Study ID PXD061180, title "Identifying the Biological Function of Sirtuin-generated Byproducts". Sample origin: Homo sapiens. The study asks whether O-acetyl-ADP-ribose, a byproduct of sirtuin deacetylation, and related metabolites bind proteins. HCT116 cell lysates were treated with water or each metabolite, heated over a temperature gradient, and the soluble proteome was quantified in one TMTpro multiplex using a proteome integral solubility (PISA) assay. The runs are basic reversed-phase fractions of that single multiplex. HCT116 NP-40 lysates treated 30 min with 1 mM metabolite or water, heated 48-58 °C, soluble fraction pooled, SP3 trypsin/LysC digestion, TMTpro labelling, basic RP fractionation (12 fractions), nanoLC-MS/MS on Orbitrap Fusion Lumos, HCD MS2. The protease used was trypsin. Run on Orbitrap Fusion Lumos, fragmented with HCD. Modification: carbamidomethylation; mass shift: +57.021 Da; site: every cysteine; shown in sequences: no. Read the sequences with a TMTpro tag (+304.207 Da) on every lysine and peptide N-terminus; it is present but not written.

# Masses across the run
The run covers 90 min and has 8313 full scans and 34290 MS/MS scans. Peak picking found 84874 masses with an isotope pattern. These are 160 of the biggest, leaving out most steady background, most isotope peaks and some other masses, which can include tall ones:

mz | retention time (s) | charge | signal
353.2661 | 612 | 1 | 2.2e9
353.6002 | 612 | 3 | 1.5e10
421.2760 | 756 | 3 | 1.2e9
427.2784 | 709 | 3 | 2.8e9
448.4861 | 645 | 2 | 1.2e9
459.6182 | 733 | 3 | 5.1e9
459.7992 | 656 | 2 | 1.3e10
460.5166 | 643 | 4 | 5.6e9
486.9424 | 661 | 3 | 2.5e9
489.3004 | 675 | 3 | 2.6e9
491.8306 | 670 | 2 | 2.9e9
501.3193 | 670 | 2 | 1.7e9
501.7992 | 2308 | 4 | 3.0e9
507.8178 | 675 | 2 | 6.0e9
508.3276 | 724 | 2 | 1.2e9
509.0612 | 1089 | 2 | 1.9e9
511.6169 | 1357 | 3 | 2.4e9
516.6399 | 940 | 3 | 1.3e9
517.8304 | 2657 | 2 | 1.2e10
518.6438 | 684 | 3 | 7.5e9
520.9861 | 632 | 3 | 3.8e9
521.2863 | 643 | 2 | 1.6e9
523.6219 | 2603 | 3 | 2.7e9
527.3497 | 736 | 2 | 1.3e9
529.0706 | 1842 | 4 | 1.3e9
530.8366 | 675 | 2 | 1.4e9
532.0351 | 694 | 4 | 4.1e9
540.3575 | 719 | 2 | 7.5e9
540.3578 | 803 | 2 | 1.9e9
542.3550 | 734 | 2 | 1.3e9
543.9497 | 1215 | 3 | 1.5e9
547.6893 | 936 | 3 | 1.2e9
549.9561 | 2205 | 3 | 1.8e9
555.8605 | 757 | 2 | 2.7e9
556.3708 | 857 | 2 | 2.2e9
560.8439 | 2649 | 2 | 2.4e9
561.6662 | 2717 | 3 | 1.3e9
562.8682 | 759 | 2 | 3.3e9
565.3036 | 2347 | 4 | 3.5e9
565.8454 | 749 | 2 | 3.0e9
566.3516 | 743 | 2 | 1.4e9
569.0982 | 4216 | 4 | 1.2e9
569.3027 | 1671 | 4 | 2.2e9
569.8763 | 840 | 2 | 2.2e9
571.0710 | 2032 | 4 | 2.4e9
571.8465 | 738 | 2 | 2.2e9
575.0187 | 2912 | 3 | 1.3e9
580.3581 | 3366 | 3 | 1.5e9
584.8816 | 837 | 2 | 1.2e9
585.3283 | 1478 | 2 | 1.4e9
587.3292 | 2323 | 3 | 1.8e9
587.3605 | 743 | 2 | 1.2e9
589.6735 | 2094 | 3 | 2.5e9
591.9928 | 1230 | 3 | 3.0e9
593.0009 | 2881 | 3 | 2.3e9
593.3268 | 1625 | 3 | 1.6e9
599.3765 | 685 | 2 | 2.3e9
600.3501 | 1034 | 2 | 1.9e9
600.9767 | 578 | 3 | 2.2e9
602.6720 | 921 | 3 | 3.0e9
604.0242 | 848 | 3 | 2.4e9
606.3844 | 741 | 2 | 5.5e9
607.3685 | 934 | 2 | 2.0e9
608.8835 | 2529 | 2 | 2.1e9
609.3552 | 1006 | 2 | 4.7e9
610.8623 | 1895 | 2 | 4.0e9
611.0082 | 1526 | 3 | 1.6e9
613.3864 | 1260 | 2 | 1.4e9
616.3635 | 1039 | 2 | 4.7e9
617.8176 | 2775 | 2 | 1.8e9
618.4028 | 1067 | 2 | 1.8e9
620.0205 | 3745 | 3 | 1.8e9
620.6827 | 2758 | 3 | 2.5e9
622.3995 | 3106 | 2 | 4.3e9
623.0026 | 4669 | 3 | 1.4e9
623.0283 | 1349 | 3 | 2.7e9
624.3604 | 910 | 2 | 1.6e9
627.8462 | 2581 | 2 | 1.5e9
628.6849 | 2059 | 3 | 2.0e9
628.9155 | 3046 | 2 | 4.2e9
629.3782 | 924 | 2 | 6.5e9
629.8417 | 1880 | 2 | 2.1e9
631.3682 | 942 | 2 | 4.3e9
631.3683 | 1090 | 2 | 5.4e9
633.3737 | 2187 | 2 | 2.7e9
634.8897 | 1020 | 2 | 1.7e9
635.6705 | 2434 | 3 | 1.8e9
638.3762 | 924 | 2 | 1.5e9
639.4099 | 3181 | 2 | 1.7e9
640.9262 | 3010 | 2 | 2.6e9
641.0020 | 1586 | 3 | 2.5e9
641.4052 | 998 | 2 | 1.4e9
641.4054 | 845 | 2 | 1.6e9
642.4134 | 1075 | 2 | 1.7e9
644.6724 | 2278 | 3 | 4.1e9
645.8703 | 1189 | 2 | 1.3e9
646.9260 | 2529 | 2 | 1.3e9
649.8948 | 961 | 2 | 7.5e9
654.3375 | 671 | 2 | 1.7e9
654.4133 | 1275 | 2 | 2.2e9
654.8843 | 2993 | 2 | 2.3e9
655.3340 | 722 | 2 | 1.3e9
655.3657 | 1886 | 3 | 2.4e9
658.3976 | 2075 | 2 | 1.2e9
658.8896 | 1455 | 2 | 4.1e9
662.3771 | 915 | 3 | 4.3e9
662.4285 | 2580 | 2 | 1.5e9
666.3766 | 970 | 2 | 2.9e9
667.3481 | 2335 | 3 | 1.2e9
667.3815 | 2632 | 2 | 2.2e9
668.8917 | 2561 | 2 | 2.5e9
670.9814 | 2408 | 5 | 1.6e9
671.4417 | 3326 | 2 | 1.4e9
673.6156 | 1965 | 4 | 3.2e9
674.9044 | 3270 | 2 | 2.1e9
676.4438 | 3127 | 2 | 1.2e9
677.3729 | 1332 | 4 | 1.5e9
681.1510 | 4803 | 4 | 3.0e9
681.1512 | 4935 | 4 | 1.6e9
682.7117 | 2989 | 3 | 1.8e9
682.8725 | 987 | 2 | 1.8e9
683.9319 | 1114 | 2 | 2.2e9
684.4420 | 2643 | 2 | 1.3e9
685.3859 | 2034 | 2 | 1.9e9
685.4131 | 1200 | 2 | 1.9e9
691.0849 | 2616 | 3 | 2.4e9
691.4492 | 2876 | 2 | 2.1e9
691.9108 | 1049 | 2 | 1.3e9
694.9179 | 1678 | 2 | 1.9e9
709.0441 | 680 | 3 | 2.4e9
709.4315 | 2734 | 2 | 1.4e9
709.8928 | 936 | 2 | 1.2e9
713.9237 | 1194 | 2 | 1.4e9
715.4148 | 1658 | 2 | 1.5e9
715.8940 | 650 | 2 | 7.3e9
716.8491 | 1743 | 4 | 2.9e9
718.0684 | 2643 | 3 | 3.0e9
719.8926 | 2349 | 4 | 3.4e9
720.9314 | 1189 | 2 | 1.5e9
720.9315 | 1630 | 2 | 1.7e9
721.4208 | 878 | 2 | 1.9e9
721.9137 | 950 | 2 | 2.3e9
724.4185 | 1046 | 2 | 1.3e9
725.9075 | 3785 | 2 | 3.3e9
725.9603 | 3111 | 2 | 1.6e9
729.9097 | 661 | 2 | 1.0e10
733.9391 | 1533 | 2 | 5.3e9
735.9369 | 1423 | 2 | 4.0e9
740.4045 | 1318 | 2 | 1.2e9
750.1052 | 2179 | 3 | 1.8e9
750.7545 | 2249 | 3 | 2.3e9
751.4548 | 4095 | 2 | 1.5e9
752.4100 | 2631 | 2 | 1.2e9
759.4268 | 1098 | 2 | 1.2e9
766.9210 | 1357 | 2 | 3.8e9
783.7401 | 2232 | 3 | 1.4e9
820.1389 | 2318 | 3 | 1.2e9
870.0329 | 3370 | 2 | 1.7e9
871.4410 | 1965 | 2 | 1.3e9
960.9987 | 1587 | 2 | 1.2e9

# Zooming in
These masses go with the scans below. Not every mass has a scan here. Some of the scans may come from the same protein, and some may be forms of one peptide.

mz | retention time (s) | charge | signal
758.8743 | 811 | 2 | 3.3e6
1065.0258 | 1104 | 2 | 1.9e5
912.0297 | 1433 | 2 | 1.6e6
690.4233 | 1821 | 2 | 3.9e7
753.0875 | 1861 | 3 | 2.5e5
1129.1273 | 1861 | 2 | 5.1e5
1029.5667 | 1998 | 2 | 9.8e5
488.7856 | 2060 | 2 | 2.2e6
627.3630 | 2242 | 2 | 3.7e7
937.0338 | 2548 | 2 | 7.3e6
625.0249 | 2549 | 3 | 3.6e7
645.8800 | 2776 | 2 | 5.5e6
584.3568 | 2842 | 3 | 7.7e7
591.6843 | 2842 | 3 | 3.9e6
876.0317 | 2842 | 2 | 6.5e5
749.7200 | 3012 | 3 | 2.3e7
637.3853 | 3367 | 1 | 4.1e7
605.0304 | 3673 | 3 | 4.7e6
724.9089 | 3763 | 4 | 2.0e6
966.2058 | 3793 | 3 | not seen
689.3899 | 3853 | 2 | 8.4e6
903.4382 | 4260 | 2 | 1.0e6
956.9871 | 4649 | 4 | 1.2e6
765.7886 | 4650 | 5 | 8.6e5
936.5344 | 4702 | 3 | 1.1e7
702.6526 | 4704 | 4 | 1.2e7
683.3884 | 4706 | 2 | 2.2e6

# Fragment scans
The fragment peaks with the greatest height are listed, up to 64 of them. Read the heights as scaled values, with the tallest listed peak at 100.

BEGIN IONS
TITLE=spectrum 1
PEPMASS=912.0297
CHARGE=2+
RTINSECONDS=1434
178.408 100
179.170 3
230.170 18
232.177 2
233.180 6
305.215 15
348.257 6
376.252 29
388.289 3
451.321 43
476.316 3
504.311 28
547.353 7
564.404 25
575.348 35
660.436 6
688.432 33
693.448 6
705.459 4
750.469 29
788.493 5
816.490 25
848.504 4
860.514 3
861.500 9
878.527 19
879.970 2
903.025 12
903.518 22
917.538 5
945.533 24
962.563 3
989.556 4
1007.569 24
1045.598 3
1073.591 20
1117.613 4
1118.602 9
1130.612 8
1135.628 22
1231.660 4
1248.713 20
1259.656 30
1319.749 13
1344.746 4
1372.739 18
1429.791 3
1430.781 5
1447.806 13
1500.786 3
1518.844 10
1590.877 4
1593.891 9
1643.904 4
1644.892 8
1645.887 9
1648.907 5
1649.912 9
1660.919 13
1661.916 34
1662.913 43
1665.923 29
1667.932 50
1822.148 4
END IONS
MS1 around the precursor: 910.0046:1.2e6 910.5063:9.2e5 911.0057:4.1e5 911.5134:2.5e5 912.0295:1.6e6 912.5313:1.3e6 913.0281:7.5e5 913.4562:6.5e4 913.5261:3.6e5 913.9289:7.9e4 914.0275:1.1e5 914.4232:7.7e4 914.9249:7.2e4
What it could be: {"AQALQEQGELK": 0.99}
Ion assignments: 451.321 y1 | 564.404 y2 | 693.448 y3 | 750.469 y4 | 878.527 y5 | 1007.569 y6 | 1135.628 y7 | 1248.713 y8 | 1319.749 y9 | 1447.806 y10 | 376.252 b1 | 504.311 b2 | 575.348 b3 | 688.432 b4 | 816.490 b5 | 945.533 b6 | 1073.591 b7 | 1130.612 b8 | 1259.656 b9 | 1372.739 b10 | 860.514 y5-H2O | 861.500 y5-NH3 | 989.556 y6-H2O | 1117.613 y7-H2O | 1118.602 y7-NH3 | 1429.791 y10-H2O | 1430.781 y10-NH3 | 348.257 a1 | 476.316 a2 | 547.353 a3 | 660.436 a4 | 788.493 a5 | 917.538 a6 | 1045.598 a7 | 1231.660 a9 | 1344.746 a10 | 903.025 p-H2O²⁺ | 903.518 p-NH3²⁺ | 305.215 whole tag

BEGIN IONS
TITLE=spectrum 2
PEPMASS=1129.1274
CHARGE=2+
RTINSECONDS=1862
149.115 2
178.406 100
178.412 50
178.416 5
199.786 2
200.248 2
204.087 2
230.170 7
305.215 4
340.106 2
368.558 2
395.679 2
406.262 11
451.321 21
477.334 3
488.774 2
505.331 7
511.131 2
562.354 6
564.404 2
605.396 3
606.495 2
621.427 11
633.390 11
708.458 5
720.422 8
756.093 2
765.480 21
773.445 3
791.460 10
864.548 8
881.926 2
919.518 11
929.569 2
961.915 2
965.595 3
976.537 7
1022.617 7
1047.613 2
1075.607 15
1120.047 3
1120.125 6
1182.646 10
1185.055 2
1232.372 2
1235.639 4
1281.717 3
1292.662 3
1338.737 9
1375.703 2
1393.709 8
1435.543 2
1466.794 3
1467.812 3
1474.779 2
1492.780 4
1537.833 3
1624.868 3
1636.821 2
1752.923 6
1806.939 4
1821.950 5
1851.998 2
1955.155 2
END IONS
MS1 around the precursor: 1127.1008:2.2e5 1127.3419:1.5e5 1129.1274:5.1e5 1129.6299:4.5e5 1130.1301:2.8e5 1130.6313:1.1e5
What it could be: {"TVGASAQGVCGTVGSGIK": 0.99}
Ion assignments: 451.321 y1 | 564.404 y2 | 621.427 y3 | 708.458 y4 | 765.480 y5 | 864.548 y6 | 965.595 y7 | 1022.617 y8 | 1182.646 y9 | 1281.717 y10 | 1338.737 y11 | 1466.794 y12 | 1537.833 y13 | 1624.868 y14 | 1752.923 y16 | 1851.998 y17 | 406.262 b1 | 505.331 b2 | 562.354 b3 | 633.390 b4 | 720.422 b5 | 791.460 b6 | 919.518 b7 | 976.537 b8 | 1075.607 b9 | 1235.639 b10 | 1292.662 b11 | 1393.709 b12 | 1492.780 b13 | 1636.821 b15 | 1806.939 b17 | 773.445 b6-H2O | 1375.703 b12-H2O | 477.334 a2 | 605.396 a4 | 1047.613 a9 | 1120.125 p-H2O²⁺ | 305.215 whole tag

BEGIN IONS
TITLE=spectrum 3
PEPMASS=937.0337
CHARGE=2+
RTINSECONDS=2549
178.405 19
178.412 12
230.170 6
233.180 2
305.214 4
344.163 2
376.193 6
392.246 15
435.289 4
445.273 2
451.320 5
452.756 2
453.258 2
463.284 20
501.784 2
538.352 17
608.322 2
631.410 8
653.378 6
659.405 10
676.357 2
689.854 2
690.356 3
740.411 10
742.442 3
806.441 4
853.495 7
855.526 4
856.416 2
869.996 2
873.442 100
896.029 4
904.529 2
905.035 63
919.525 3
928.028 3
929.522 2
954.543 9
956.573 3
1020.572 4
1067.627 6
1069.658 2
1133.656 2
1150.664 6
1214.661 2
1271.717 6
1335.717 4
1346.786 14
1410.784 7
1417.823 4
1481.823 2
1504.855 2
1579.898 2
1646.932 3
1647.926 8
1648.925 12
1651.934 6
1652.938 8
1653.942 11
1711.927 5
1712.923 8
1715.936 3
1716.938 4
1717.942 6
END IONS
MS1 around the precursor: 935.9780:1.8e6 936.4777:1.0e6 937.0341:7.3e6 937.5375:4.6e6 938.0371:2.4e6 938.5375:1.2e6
What it could be: {"SAPVM(+15.99)LTLSDSK": 0.99}
Ion assignments: 451.320 y1 | 538.352 y2 | 653.378 y3 | 740.411 y4 | 853.495 y5 | 954.543 y6 | 1067.627 y7 | 1214.661 y8 | 1410.784 y10 | 1481.823 y11 | 392.246 b1 | 463.284 b2 | 659.405 b4 | 806.441 b5 | 919.525 b6 | 1020.572 b7 | 1133.656 b8 | 1335.717 b10 | 1150.664 y8-CH4SO | 1346.786 y10-CH4SO | 1417.823 y11-CH4SO | 445.273 b2-H2O | 742.442 b5-CH4SO | 855.526 b6-CH4SO | 956.573 b7-CH4SO | 1069.658 b8-CH4SO | 1271.717 b10-CH4SO | 435.289 a2 | 631.410 a4 | 905.035 p-CH4SO²⁺ | 928.028 p-H2O²⁺ | 344.163 internal PVM(+15.99) | 305.214 whole tag

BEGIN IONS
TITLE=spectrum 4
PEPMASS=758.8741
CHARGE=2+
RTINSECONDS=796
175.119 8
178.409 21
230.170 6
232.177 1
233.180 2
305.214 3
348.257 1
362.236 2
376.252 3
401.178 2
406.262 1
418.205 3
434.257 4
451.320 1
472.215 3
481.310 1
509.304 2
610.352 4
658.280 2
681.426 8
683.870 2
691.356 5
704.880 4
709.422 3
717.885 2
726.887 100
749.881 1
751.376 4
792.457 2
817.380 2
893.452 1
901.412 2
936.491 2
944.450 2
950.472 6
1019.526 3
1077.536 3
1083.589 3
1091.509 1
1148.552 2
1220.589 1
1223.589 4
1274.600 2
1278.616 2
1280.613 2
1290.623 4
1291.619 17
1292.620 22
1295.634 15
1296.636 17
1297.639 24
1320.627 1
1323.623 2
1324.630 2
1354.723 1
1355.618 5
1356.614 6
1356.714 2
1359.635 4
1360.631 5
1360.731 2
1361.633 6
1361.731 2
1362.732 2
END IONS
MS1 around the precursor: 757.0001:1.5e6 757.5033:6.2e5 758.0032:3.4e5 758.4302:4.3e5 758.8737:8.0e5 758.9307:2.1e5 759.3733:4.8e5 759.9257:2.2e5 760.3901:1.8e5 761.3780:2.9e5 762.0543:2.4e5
What it could be: {"GFTVM(+15.99)NENER": 0.90}
Ion assignments: 175.119 y1 | 418.205 y3 | 362.236 b1 | 509.304 b2 | 610.352 b3 | 709.422 b4 | 401.178 y3-NH3 | 944.450 y8-CH4SO | 1091.509 y9-CH4SO | 792.457 b5-CH4SO | 481.310 a2 | 681.426 a4 | 305.214 whole tag

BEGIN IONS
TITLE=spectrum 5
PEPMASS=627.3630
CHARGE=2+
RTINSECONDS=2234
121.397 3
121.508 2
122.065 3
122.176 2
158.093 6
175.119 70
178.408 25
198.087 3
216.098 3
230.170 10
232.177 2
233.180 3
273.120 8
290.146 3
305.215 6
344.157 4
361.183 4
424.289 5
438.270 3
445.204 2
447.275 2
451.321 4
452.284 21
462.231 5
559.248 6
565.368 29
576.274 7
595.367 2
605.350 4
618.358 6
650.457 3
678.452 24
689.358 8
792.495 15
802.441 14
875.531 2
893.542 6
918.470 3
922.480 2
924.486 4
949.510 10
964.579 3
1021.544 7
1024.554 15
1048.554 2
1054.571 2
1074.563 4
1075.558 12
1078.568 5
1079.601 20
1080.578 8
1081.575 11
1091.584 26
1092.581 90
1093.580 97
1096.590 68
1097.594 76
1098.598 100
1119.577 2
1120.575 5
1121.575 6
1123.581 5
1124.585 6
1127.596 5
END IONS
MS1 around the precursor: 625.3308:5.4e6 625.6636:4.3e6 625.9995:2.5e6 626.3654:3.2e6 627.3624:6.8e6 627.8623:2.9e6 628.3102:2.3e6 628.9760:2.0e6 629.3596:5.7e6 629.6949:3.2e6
What it could be: {"FLINTADR": 0.99}
Ion assignments: 175.119 y1 | 290.146 y2 | 361.183 y3 | 462.231 y4 | 576.274 y5 | 689.358 y6 | 802.441 y7 | 452.284 b1 | 565.368 b2 | 678.452 b3 | 792.495 b4 | 893.542 b5 | 964.579 b6 | 1079.601 b7 | 158.093 y1-NH3 | 273.120 y2-NH3 | 344.157 y3-NH3 | 445.204 y4-NH3 | 559.248 y5-NH3 | 875.531 b5-H2O | 424.289 a1 | 650.457 a3 | 618.358 p-H2O²⁺ | 305.215 whole tag

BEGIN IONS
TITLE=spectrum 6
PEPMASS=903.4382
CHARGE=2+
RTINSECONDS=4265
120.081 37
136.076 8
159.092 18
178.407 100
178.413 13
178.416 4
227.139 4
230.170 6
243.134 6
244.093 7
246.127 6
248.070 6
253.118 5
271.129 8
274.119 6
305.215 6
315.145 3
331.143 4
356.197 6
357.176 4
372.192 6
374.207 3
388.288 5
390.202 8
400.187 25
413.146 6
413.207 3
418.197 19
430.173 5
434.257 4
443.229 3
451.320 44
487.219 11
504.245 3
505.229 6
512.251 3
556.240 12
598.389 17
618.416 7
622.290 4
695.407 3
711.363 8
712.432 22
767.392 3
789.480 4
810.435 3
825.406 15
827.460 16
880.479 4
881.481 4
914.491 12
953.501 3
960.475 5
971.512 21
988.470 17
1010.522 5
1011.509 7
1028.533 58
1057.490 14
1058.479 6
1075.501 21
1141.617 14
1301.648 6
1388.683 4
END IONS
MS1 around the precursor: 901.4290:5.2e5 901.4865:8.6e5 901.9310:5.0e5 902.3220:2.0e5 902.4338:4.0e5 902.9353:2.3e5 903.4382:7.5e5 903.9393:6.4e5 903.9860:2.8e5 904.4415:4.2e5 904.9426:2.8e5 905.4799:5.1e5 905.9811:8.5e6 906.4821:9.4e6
What it could be: {"EYNNYSWQDLVA": 0.70, "anything else": 0.30}
Ion assignments: 434.257 b1 | 711.363 b3 | 825.406 b4 | 988.470 b5 | 1075.501 b6 | 1057.490 b6-H2O | 1058.479 b6-NH3 | 960.475 a5 | 136.076 imm. Y | 159.092 imm. W | 305.215 whole tag

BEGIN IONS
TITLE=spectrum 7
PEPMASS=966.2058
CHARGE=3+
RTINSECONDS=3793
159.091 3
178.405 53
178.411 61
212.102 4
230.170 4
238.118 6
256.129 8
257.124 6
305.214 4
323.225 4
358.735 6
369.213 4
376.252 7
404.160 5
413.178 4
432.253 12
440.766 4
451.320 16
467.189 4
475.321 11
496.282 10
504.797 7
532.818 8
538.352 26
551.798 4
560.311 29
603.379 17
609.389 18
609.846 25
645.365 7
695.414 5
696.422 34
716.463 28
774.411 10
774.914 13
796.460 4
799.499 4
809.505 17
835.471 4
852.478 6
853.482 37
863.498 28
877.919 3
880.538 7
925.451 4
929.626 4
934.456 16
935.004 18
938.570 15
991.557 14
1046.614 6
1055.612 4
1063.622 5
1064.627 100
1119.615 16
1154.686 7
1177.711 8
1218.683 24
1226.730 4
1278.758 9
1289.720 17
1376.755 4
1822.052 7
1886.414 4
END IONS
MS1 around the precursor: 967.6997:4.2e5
What it could be: {"AVQLM(+15.99)QQVASNGATLPSALSASK": 0.99}
Ion assignments: 451.320 y1 | 538.352 y2 | 609.389 y3 | 696.422 y4 | 809.505 y5 | 880.538 y6 | 1064.627 y8 | 532.818 y8²⁺ | 1177.711 y9 | 1278.758 y10 | 376.252 b1 | 475.321 b2 | 603.379 b3 | 716.463 b4 | 863.498 b5 | 991.557 b6 | 1119.615 b7 | 1218.683 b8 | 1289.720 b9 | 1376.755 b10 | 1046.614 y8-H2O | 799.499 b5-CH4SO | 1055.612 b7-CH4SO | 1154.686 b8-CH4SO | 238.118 internal PSA-H2O | 256.129 internal PSA | 257.124 internal QQ | 369.213 internal LPSA | 404.160 internal M(+15.99)QQ | 305.214 whole tag

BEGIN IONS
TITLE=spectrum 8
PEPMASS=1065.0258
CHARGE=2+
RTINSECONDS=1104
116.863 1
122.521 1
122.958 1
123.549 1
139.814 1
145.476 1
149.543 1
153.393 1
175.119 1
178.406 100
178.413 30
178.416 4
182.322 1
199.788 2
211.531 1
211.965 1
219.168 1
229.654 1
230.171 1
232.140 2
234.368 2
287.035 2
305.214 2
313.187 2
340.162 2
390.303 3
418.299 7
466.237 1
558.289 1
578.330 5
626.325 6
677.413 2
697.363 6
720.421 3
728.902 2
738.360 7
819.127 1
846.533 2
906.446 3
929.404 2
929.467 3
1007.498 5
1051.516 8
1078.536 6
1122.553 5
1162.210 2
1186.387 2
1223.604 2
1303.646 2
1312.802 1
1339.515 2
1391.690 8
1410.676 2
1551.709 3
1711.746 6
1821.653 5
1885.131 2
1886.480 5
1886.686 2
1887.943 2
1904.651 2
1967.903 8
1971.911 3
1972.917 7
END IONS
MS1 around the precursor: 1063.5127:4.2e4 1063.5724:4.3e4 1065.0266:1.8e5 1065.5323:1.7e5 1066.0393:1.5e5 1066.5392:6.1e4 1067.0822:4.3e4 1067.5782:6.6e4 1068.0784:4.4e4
What it could be: {"LCCPATAPQEAPAPEGR": 0.99}
Ion assignments: 175.119 y1 | 232.140 y2 | 626.325 y6 | 697.363 y7 | 1051.516 y10 | 1122.553 y11 | 1223.604 y12 | 1391.690 y14 | 1551.709 y15 | 1711.746 y16 | 418.299 b1 | 578.330 b2 | 738.360 b3 | 906.446 b5 | 1007.498 b6 | 1078.536 b7 | 1303.646 b9 | 390.303 a1 | 305.214 whole tag

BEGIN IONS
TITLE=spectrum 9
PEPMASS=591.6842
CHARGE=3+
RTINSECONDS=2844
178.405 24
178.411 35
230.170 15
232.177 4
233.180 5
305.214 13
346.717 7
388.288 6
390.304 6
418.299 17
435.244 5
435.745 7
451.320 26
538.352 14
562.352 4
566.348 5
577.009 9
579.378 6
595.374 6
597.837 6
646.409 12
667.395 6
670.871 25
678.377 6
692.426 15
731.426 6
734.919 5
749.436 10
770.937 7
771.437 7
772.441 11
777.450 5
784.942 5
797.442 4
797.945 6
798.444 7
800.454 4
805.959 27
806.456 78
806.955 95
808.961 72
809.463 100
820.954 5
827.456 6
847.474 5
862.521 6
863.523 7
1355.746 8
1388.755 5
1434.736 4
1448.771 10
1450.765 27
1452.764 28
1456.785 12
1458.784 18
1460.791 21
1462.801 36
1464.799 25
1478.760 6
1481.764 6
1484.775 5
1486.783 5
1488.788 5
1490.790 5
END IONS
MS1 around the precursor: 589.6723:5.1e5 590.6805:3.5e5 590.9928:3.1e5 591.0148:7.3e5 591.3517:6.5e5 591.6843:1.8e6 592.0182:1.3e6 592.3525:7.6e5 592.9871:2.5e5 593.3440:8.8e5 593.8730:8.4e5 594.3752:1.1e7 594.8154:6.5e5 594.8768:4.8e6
What it could be: {"ISGLGLTPEQK + a sodium ion in place of a proton (+21.982 Da) (site open)": 0.40, "anything else": 0.60}
Ion assignments: 451.320 y1 | 579.378 y2 | 827.456 y4 | 1355.746 y10 | 678.377 y10²⁺ | 418.299 b1 | 562.352 b3 | 597.837 y8-NH3²⁺ | 390.304 a1 | 305.214 whole tag

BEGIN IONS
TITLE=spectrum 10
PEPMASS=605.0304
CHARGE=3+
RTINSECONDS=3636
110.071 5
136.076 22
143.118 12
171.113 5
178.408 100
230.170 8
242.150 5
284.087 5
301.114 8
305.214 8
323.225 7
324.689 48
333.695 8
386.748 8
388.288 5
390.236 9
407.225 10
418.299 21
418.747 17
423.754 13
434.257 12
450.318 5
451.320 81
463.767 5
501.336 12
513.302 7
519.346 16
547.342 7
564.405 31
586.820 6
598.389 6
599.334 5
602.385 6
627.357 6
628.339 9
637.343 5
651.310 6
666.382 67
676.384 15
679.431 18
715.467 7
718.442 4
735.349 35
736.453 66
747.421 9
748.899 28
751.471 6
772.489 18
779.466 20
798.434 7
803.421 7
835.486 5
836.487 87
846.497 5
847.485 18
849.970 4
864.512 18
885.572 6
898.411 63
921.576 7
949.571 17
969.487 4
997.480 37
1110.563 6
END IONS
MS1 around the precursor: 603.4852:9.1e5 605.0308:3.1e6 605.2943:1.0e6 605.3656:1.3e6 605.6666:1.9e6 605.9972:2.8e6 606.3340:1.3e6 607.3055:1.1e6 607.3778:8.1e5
What it could be: {"ITM(+15.99)LGIQGDLK": 0.99}
Ion assignments: 451.320 y1 | 564.405 y2 | 679.431 y3 | 736.453 y4 | 864.512 y5 | 418.299 b1 | 519.346 b2 | 666.382 b3 | 779.466 b4 | 836.487 b5 | 949.571 b6 | 718.442 y4-H2O | 846.497 y5-H2O | 847.485 y5-NH3 | 423.754 y5-H2O²⁺ | 501.336 b2-H2O | 602.385 b3-CH4SO | 715.467 b4-CH4SO | 772.489 b5-CH4SO | 885.572 b6-CH4SO | 751.471 a4 | 921.576 a6 | 143.118 internal LG-CO | 171.113 internal LG | 242.150 internal IQ | 301.114 internal QGD | 305.214 whole tag

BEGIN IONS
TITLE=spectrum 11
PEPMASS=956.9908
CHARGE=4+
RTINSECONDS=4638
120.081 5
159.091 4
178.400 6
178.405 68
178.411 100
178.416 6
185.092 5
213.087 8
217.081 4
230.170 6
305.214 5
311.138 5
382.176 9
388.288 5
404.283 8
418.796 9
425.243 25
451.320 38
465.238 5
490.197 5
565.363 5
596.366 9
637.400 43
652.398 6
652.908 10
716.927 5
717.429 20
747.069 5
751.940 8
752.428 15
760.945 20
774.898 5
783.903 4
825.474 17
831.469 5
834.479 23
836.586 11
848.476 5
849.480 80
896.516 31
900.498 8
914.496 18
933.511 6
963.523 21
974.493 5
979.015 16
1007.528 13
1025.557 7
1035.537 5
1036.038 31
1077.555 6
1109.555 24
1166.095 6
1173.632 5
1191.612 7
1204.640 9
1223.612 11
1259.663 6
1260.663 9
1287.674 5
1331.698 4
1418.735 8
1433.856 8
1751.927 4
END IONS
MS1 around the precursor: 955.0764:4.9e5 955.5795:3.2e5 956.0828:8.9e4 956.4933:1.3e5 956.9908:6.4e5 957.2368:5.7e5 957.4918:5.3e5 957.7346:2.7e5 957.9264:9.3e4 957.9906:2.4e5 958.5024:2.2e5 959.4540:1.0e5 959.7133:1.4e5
What it could be: {"VKPEELESFCEGGM(+15.99)LDSDTLNPDWK": 0.90}
Ion assignments: 451.320 y1 | 637.400 y2 | 752.428 y3 | 849.480 y4 | 425.243 y4²⁺ | 963.523 y5 | 404.283 b1 | 836.586 b2 | 418.796 b2²⁺ | 596.366 b5²⁺ | 652.908 b6²⁺ | 1433.856 b7 | 717.429 b7²⁺ | 760.945 b8²⁺ | 834.479 b9²⁺ | 914.496 b10²⁺ | 979.015 b11²⁺ | 1007.528 b12²⁺ | 1036.038 b13²⁺ | 1109.555 b14²⁺ | 1166.095 b15²⁺ | 1223.612 b16²⁺ | 831.469 y4-H2O | 751.940 b8-H2O²⁺ | 825.474 b9-H2O²⁺ | 185.092 internal PD-CO | 213.087 internal PD | 217.081 internal ES | 120.081 imm. F | 159.091 imm. W | 305.214 whole tag

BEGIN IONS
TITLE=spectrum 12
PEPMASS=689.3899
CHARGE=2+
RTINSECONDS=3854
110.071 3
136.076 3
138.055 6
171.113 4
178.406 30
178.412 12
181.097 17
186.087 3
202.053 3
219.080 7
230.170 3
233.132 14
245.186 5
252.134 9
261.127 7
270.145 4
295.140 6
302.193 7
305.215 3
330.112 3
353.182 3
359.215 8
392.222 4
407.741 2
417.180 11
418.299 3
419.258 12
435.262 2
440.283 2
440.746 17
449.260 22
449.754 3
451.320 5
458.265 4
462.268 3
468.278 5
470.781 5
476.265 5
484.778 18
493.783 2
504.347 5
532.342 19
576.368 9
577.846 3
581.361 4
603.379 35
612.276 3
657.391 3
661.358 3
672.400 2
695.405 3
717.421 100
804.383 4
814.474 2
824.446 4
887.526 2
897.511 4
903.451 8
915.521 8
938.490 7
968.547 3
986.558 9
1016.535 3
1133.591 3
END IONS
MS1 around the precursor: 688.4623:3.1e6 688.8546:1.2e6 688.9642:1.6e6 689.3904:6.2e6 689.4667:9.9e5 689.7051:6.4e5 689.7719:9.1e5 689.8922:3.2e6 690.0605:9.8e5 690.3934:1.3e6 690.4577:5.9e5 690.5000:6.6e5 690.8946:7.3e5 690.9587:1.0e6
What it could be: {"NIANPTAM(+15.99)LL": 0.99}
Ion assignments: 245.186 y2 | 392.222 y3 | 661.358 y6 | 419.258 b1 | 532.342 b2 | 603.379 b3 | 717.421 b4 | 814.474 b5 | 915.521 b6 | 986.558 b7 | 1133.591 b8 | 897.511 b6-H2O | 968.547 b7-H2O | 504.347 a2 | 887.526 a6 | 657.391 p-CH4SO²⁺ | 252.134 internal PTA-H2O | 270.145 internal PTA | 417.180 internal PTAM(+15.99) | 305.215 whole tag

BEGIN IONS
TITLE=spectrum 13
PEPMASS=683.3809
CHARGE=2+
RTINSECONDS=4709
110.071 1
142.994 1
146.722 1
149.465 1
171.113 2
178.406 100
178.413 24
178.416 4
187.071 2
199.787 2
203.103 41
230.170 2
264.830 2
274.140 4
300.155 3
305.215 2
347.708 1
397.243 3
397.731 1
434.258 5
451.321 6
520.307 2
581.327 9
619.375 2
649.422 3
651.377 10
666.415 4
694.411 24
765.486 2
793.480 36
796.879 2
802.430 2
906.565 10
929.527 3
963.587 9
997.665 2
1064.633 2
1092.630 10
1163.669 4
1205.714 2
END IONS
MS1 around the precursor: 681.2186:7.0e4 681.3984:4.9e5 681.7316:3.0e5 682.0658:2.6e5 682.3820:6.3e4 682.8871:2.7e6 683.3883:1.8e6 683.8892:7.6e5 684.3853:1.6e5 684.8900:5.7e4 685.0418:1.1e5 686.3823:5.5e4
What it could be: {"EFLVLGEAPS": 0.99}
Ion assignments: 203.103 y2 | 274.140 y3 | 434.258 b1 | 581.327 b2 | 694.411 b3 | 793.480 b4 | 906.565 b5 | 963.587 b6 | 1092.630 b7 | 1163.669 b8 | 666.415 a3 | 765.486 a4 | 1064.633 a7 | 171.113 internal LG | 187.071 internal GE | 300.155 internal LGE | 305.215 whole tag

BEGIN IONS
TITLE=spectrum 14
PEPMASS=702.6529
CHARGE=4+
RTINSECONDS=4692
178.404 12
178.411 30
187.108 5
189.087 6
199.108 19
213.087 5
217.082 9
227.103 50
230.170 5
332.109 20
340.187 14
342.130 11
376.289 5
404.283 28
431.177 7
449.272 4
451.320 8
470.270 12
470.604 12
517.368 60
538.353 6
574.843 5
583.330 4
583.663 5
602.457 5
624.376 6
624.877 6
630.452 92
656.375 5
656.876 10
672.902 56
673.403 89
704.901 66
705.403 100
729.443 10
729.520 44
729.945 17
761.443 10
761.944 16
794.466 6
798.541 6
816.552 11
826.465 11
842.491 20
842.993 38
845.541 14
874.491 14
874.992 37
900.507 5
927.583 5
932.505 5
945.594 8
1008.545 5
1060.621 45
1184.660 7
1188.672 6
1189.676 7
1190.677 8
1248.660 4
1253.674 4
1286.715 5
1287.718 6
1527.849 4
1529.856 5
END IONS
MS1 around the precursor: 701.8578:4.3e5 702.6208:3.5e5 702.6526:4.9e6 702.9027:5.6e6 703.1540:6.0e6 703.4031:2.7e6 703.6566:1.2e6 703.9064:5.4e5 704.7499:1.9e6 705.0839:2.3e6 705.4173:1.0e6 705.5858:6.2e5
What it could be: {"VLIVSEDPELPYM(+15.99)RPPLSK": 0.99}
Ion assignments: 451.320 y1 | 538.353 y2 | 845.541 y5 | 574.843 y7²⁺ | 656.375 y8²⁺ | 704.901 y9²⁺ | 470.270 y9³⁺ | 761.443 y10²⁺ | 874.491 y12²⁺ | 583.330 y12³⁺ | 404.283 b1 | 517.368 b2 | 630.452 b3 | 729.520 b4 | 816.552 b5 | 945.594 b6 | 1060.621 b7 | 1286.715 b9 | 624.376 y8-CH4SO²⁺ | 672.902 y9-CH4SO²⁺ | 729.443 y10-CH4SO²⁺ | 842.491 y12-CH4SO²⁺ | 798.541 b5-H2O | 927.583 b6-H2O | 376.289 a1 | 602.457 a3 | 332.109 internal SED | 340.187 internal PEL | 342.130 internal EDP | 431.177 internal VSED | 470.604 y9³⁺ 13C | 583.663 y12³⁺ 13C | 624.877 y8-CH4SO²⁺ 13C | 673.403 y9-CH4SO²⁺ 13C | 705.403 y9²⁺ 13C | 729.945 y10-CH4SO²⁺ 13C | 761.944 y10²⁺ 13C | 842.993 y12-CH4SO²⁺ 13C | 1287.718 b9 13C

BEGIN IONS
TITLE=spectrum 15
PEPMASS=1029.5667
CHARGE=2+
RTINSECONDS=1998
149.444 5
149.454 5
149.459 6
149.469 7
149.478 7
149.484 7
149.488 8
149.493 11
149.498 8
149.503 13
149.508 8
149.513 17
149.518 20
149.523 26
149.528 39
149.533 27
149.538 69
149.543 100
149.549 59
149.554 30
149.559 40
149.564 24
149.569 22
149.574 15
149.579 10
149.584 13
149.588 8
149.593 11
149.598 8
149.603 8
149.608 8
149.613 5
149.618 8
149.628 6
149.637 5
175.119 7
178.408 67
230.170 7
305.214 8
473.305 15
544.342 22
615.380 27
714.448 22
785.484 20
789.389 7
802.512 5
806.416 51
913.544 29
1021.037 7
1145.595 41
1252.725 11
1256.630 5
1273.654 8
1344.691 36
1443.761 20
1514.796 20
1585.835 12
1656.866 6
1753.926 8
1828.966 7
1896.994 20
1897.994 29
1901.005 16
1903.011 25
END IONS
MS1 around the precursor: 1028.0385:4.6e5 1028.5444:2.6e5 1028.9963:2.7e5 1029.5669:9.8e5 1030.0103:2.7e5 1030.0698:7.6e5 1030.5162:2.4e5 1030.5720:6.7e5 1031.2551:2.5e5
What it could be: {"PAAAVAQPLEPGPGPPER": 0.99}
Ion assignments: 175.119 y1 | 806.416 y8 | 1145.595 y11 | 1273.654 y12 | 1344.691 y13 | 1443.761 y14 | 1514.796 y15 | 1585.835 y16 | 1656.866 y17 | 473.305 b2 | 544.342 b3 | 615.380 b4 | 714.448 b5 | 785.484 b6 | 913.544 b7 | 1252.725 b10 | 789.389 y8-NH3 | 1256.630 y12-NH3 | 305.214 whole tag

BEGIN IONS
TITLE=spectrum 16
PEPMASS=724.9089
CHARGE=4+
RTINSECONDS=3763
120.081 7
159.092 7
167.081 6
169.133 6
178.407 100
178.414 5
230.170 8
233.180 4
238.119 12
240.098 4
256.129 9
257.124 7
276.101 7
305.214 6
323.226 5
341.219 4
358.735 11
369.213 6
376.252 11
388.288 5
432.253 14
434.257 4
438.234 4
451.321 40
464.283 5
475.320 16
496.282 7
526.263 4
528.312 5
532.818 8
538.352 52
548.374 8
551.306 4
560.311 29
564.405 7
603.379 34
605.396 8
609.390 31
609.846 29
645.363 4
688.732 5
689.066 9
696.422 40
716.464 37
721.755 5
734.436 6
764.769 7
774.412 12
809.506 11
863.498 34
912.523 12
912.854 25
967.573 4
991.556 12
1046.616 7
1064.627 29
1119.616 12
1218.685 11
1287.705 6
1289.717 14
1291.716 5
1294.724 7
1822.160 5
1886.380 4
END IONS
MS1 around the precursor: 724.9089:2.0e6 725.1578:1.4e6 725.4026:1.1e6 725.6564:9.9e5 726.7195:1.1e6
Same neutral mass as scan 7, at another charge and at about the same time. The peaks in common include that scan's b9, y1, y2, y3, y4, y5, y8 and y8²⁺.
What it could be: {"AVQLM(+15.99)QQVASNGATLPSALSASK": 0.99}
Ion assignments: 451.321 y1 | 538.352 y2 | 609.390 y3 | 696.422 y4 | 809.506 y5 | 967.573 y7 | 1064.627 y8 | 532.818 y8²⁺ | 376.252 b1 | 475.320 b2 | 603.379 b3 | 716.464 b4 | 863.498 b5 | 991.556 b6 | 1119.616 b7 | 1218.685 b8 | 1289.717 b9 | 1046.616 y8-H2O | 238.119 internal PSA-H2O | 256.129 internal PSA | 257.124 internal QQ | 276.101 internal M(+15.99)Q | 341.219 internal VQL | 369.213 internal LPSA | 305.214 whole tag

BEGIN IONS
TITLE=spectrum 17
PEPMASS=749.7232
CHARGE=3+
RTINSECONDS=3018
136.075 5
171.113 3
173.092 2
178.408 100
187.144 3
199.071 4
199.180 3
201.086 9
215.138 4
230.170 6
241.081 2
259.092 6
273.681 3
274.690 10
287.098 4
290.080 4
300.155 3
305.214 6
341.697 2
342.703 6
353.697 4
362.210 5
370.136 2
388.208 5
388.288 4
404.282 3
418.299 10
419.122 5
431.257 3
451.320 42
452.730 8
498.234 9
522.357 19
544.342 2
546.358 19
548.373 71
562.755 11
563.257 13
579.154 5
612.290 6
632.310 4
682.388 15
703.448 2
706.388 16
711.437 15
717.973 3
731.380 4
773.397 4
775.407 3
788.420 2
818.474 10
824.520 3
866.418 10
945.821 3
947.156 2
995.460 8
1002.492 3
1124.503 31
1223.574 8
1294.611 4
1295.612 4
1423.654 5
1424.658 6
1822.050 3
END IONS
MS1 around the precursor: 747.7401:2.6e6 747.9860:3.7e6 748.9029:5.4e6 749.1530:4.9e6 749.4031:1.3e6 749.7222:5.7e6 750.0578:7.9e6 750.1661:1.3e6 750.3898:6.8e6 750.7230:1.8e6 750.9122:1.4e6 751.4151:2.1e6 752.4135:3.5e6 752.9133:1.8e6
What it could be: {"LQCCEEVAELYPK": 0.99}
Ion assignments: 451.320 y1 | 548.373 y2 | 274.690 y2²⁺ | 711.437 y3 | 824.520 y4 | 418.299 b1 | 546.358 b2 | 706.388 b3 | 866.418 b4 | 995.460 b5 | 1124.503 b6 | 1223.574 b7 | 1294.611 b8 | 1423.654 b9 | 171.113 internal VA | 173.092 internal AE-CO | 201.086 internal AE | 241.081 internal EE-H2O | 259.092 internal EE | 290.080 internal CE | 300.155 internal EVA | 419.122 internal CEE | 579.154 internal CCEE | 136.075 imm. Y | 305.214 whole tag | 1295.612 b8 13C | 1424.658 b9 13C

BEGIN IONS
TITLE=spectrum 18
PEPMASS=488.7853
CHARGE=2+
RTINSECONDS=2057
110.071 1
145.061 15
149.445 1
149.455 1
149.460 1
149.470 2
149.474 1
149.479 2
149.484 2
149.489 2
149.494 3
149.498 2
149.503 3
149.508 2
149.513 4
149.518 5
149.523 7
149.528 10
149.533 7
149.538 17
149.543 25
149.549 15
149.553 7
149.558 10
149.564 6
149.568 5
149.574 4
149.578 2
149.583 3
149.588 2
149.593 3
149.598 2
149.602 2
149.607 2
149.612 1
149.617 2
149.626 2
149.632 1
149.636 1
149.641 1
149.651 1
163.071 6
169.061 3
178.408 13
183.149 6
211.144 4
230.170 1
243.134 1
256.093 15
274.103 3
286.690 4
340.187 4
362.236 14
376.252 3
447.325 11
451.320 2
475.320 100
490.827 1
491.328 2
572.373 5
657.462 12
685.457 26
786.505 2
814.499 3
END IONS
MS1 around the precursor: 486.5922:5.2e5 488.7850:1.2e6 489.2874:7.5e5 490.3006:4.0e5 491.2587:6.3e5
What it could be: {"GLPLEGS": 0.95}
Ion assignments: 163.071 y2 | 362.236 b1 | 475.320 b2 | 572.373 b3 | 685.457 b4 | 814.499 b5 | 145.061 y2-H2O | 274.103 y3-H2O | 447.325 a2 | 657.462 a4 | 786.505 a5 | 183.149 internal LP-CO | 211.144 internal LP | 243.134 internal LE | 340.187 internal PLE

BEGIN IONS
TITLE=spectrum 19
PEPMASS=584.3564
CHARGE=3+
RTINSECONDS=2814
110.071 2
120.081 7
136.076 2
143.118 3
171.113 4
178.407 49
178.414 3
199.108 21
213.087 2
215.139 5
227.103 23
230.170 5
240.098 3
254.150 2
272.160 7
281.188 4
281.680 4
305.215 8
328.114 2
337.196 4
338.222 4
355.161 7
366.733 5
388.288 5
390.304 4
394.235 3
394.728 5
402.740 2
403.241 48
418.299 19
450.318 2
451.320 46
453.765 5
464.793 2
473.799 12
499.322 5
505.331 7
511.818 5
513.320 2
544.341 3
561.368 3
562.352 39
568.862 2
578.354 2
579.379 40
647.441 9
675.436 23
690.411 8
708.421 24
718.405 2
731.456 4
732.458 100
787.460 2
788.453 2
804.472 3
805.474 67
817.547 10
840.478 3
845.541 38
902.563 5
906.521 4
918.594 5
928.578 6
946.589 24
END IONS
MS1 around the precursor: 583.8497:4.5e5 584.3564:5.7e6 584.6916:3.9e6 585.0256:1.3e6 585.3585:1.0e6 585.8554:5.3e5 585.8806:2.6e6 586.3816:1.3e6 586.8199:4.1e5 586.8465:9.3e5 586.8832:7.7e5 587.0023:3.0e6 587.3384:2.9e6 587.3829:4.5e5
What it could be: {"ISGLGLTPEQK": 0.99}
Ion assignments: 451.320 y1 | 579.379 y2 | 708.421 y3 | 805.474 y4 | 403.241 y4²⁺ | 906.521 y5 | 453.765 y5²⁺ | 418.299 b1 | 505.331 b2 | 562.352 b3 | 675.436 b4 | 732.458 b5 | 845.541 b6 | 946.589 b7 | 561.368 y2-H2O | 281.680 y2-NH3²⁺ | 690.411 y3-H2O | 787.460 y4-H2O | 788.453 y4-NH3 | 394.235 y4-H2O²⁺ | 394.728 y4-NH3²⁺ | 544.341 b3-H2O | 928.578 b7-H2O | 390.304 a1 | 647.441 a4 | 817.547 a6 | 918.594 a7 | 578.354 p-H2O³⁺ | 143.118 internal GL-CO | 171.113 internal GL | 199.108 internal TP | 215.139 internal LT | 227.103 internal PE | 254.150 internal GLT-H2O | 272.160 internal GLT | 355.161 internal PEQ | 305.215 whole tag

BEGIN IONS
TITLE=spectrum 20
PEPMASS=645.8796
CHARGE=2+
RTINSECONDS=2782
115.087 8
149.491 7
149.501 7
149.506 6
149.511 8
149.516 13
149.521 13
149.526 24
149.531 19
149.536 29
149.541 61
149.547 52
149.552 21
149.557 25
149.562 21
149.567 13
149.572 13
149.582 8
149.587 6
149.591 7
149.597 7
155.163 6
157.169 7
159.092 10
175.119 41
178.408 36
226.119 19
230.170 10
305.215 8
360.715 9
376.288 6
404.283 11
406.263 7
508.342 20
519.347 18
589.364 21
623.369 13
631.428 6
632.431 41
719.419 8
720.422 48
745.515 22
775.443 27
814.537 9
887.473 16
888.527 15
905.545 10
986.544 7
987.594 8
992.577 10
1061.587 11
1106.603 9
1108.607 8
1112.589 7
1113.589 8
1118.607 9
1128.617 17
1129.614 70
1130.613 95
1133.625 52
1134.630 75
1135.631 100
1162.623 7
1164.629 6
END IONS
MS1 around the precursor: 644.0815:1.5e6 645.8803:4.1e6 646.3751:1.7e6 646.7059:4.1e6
What it could be: {"VANWLVER": 0.90}
Ion assignments: 175.119 y1 | 887.473 y7 | 404.283 b1 | 589.364 b3 | 775.443 b4 | 888.527 b5 | 987.594 b6 | 376.288 a1 | 159.092 imm. W | 305.215 whole tag

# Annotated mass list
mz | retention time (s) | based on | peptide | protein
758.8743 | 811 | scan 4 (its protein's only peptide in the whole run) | GFTVM(+15.99)NENER | PCYT1A (rests on one peptide)
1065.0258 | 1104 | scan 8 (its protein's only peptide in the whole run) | LCCPATAPQEAPAPEGR | ZNF428 (rests on one peptide)
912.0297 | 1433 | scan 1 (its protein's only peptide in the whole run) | AQALQEQGELK | CEP250 (rests on one peptide)
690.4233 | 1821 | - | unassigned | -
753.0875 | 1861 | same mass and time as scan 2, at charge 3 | TVGASAQGVCGTVGSGIK | DSC2
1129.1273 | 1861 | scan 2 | TVGASAQGVCGTVGSGIK | DSC2
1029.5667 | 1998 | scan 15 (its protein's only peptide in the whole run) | PAAAVAQPLEPGPGPPER | KCTD2 (rests on one peptide)
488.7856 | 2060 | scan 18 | GLPLEGS | RBBP5
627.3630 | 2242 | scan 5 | FLINTADR | RBBP5
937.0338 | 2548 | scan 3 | SAPVM(+15.99)LTLSDSK | RBBP5
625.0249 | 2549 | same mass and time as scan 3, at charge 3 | SAPVM(+15.99)LTLSDSK | RBBP5
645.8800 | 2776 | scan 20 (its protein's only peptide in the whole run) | VANWLVER | PRMT9 (rests on one peptide)
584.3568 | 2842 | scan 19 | ISGLGLTPEQK | AIFM1
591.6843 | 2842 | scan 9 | ISGLGLTPEQK with a sodium ion in place of a proton (+21.982 Da) (unlocalised) (only a guess) | AIFM1, if the peptide is right
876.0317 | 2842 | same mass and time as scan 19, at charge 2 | ISGLGLTPEQK | AIFM1
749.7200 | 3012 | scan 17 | LQCCEEVAELYPK | IDH3B
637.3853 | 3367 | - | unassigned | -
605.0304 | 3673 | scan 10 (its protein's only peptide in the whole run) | ITM(+15.99)LGIQGDLK | FUCA1 (rests on one peptide)
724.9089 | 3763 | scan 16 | AVQLM(+15.99)QQVASNGATLPSALSASK | BAIAP2
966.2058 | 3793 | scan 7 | AVQLM(+15.99)QQVASNGATLPSALSASK | BAIAP2
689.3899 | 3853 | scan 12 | NIANPTAM(+15.99)LL | IDH3B
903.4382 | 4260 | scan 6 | EYNNYSWQDLVA (uncertain) | POLR2B, if the peptide is right
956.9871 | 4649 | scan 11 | VKPEELESFCEGGM(+15.99)LDSDTLNPDWK | SCAF4
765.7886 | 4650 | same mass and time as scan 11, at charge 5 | VKPEELESFCEGGM(+15.99)LDSDTLNPDWK | SCAF4
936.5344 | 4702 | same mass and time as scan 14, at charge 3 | VLIVSEDPELPYM(+15.99)RPPLSK | AIFM1
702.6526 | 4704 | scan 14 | VLIVSEDPELPYM(+15.99)RPPLSK | AIFM1
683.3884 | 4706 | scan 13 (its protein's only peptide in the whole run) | EFLVLGEAPS | NCKIPSD (rests on one peptide)

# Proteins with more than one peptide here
- Scans 3, 5 and 18: 3 peptides of Retinoblastoma-binding protein 5 (RBBP5, Q15291). These scans cover residues 130-141, 213-220 and 509-515 of its 538 residues.
- Scans 12 and 17: 2 peptides of Isocitrate dehydrogenase [NAD] subunit beta, mitochondrial (IDH3B, O43837). These scans cover residues 230-242 and 318-327 of its 385 residues.
- Scans 14 and 19: 2 peptides of Apoptosis-inducing factor 1, mitochondrial (AIFM1, O95831). These scans cover residues 99-109 and 159-177 of its 613 residues. Scan 9 may belong here too.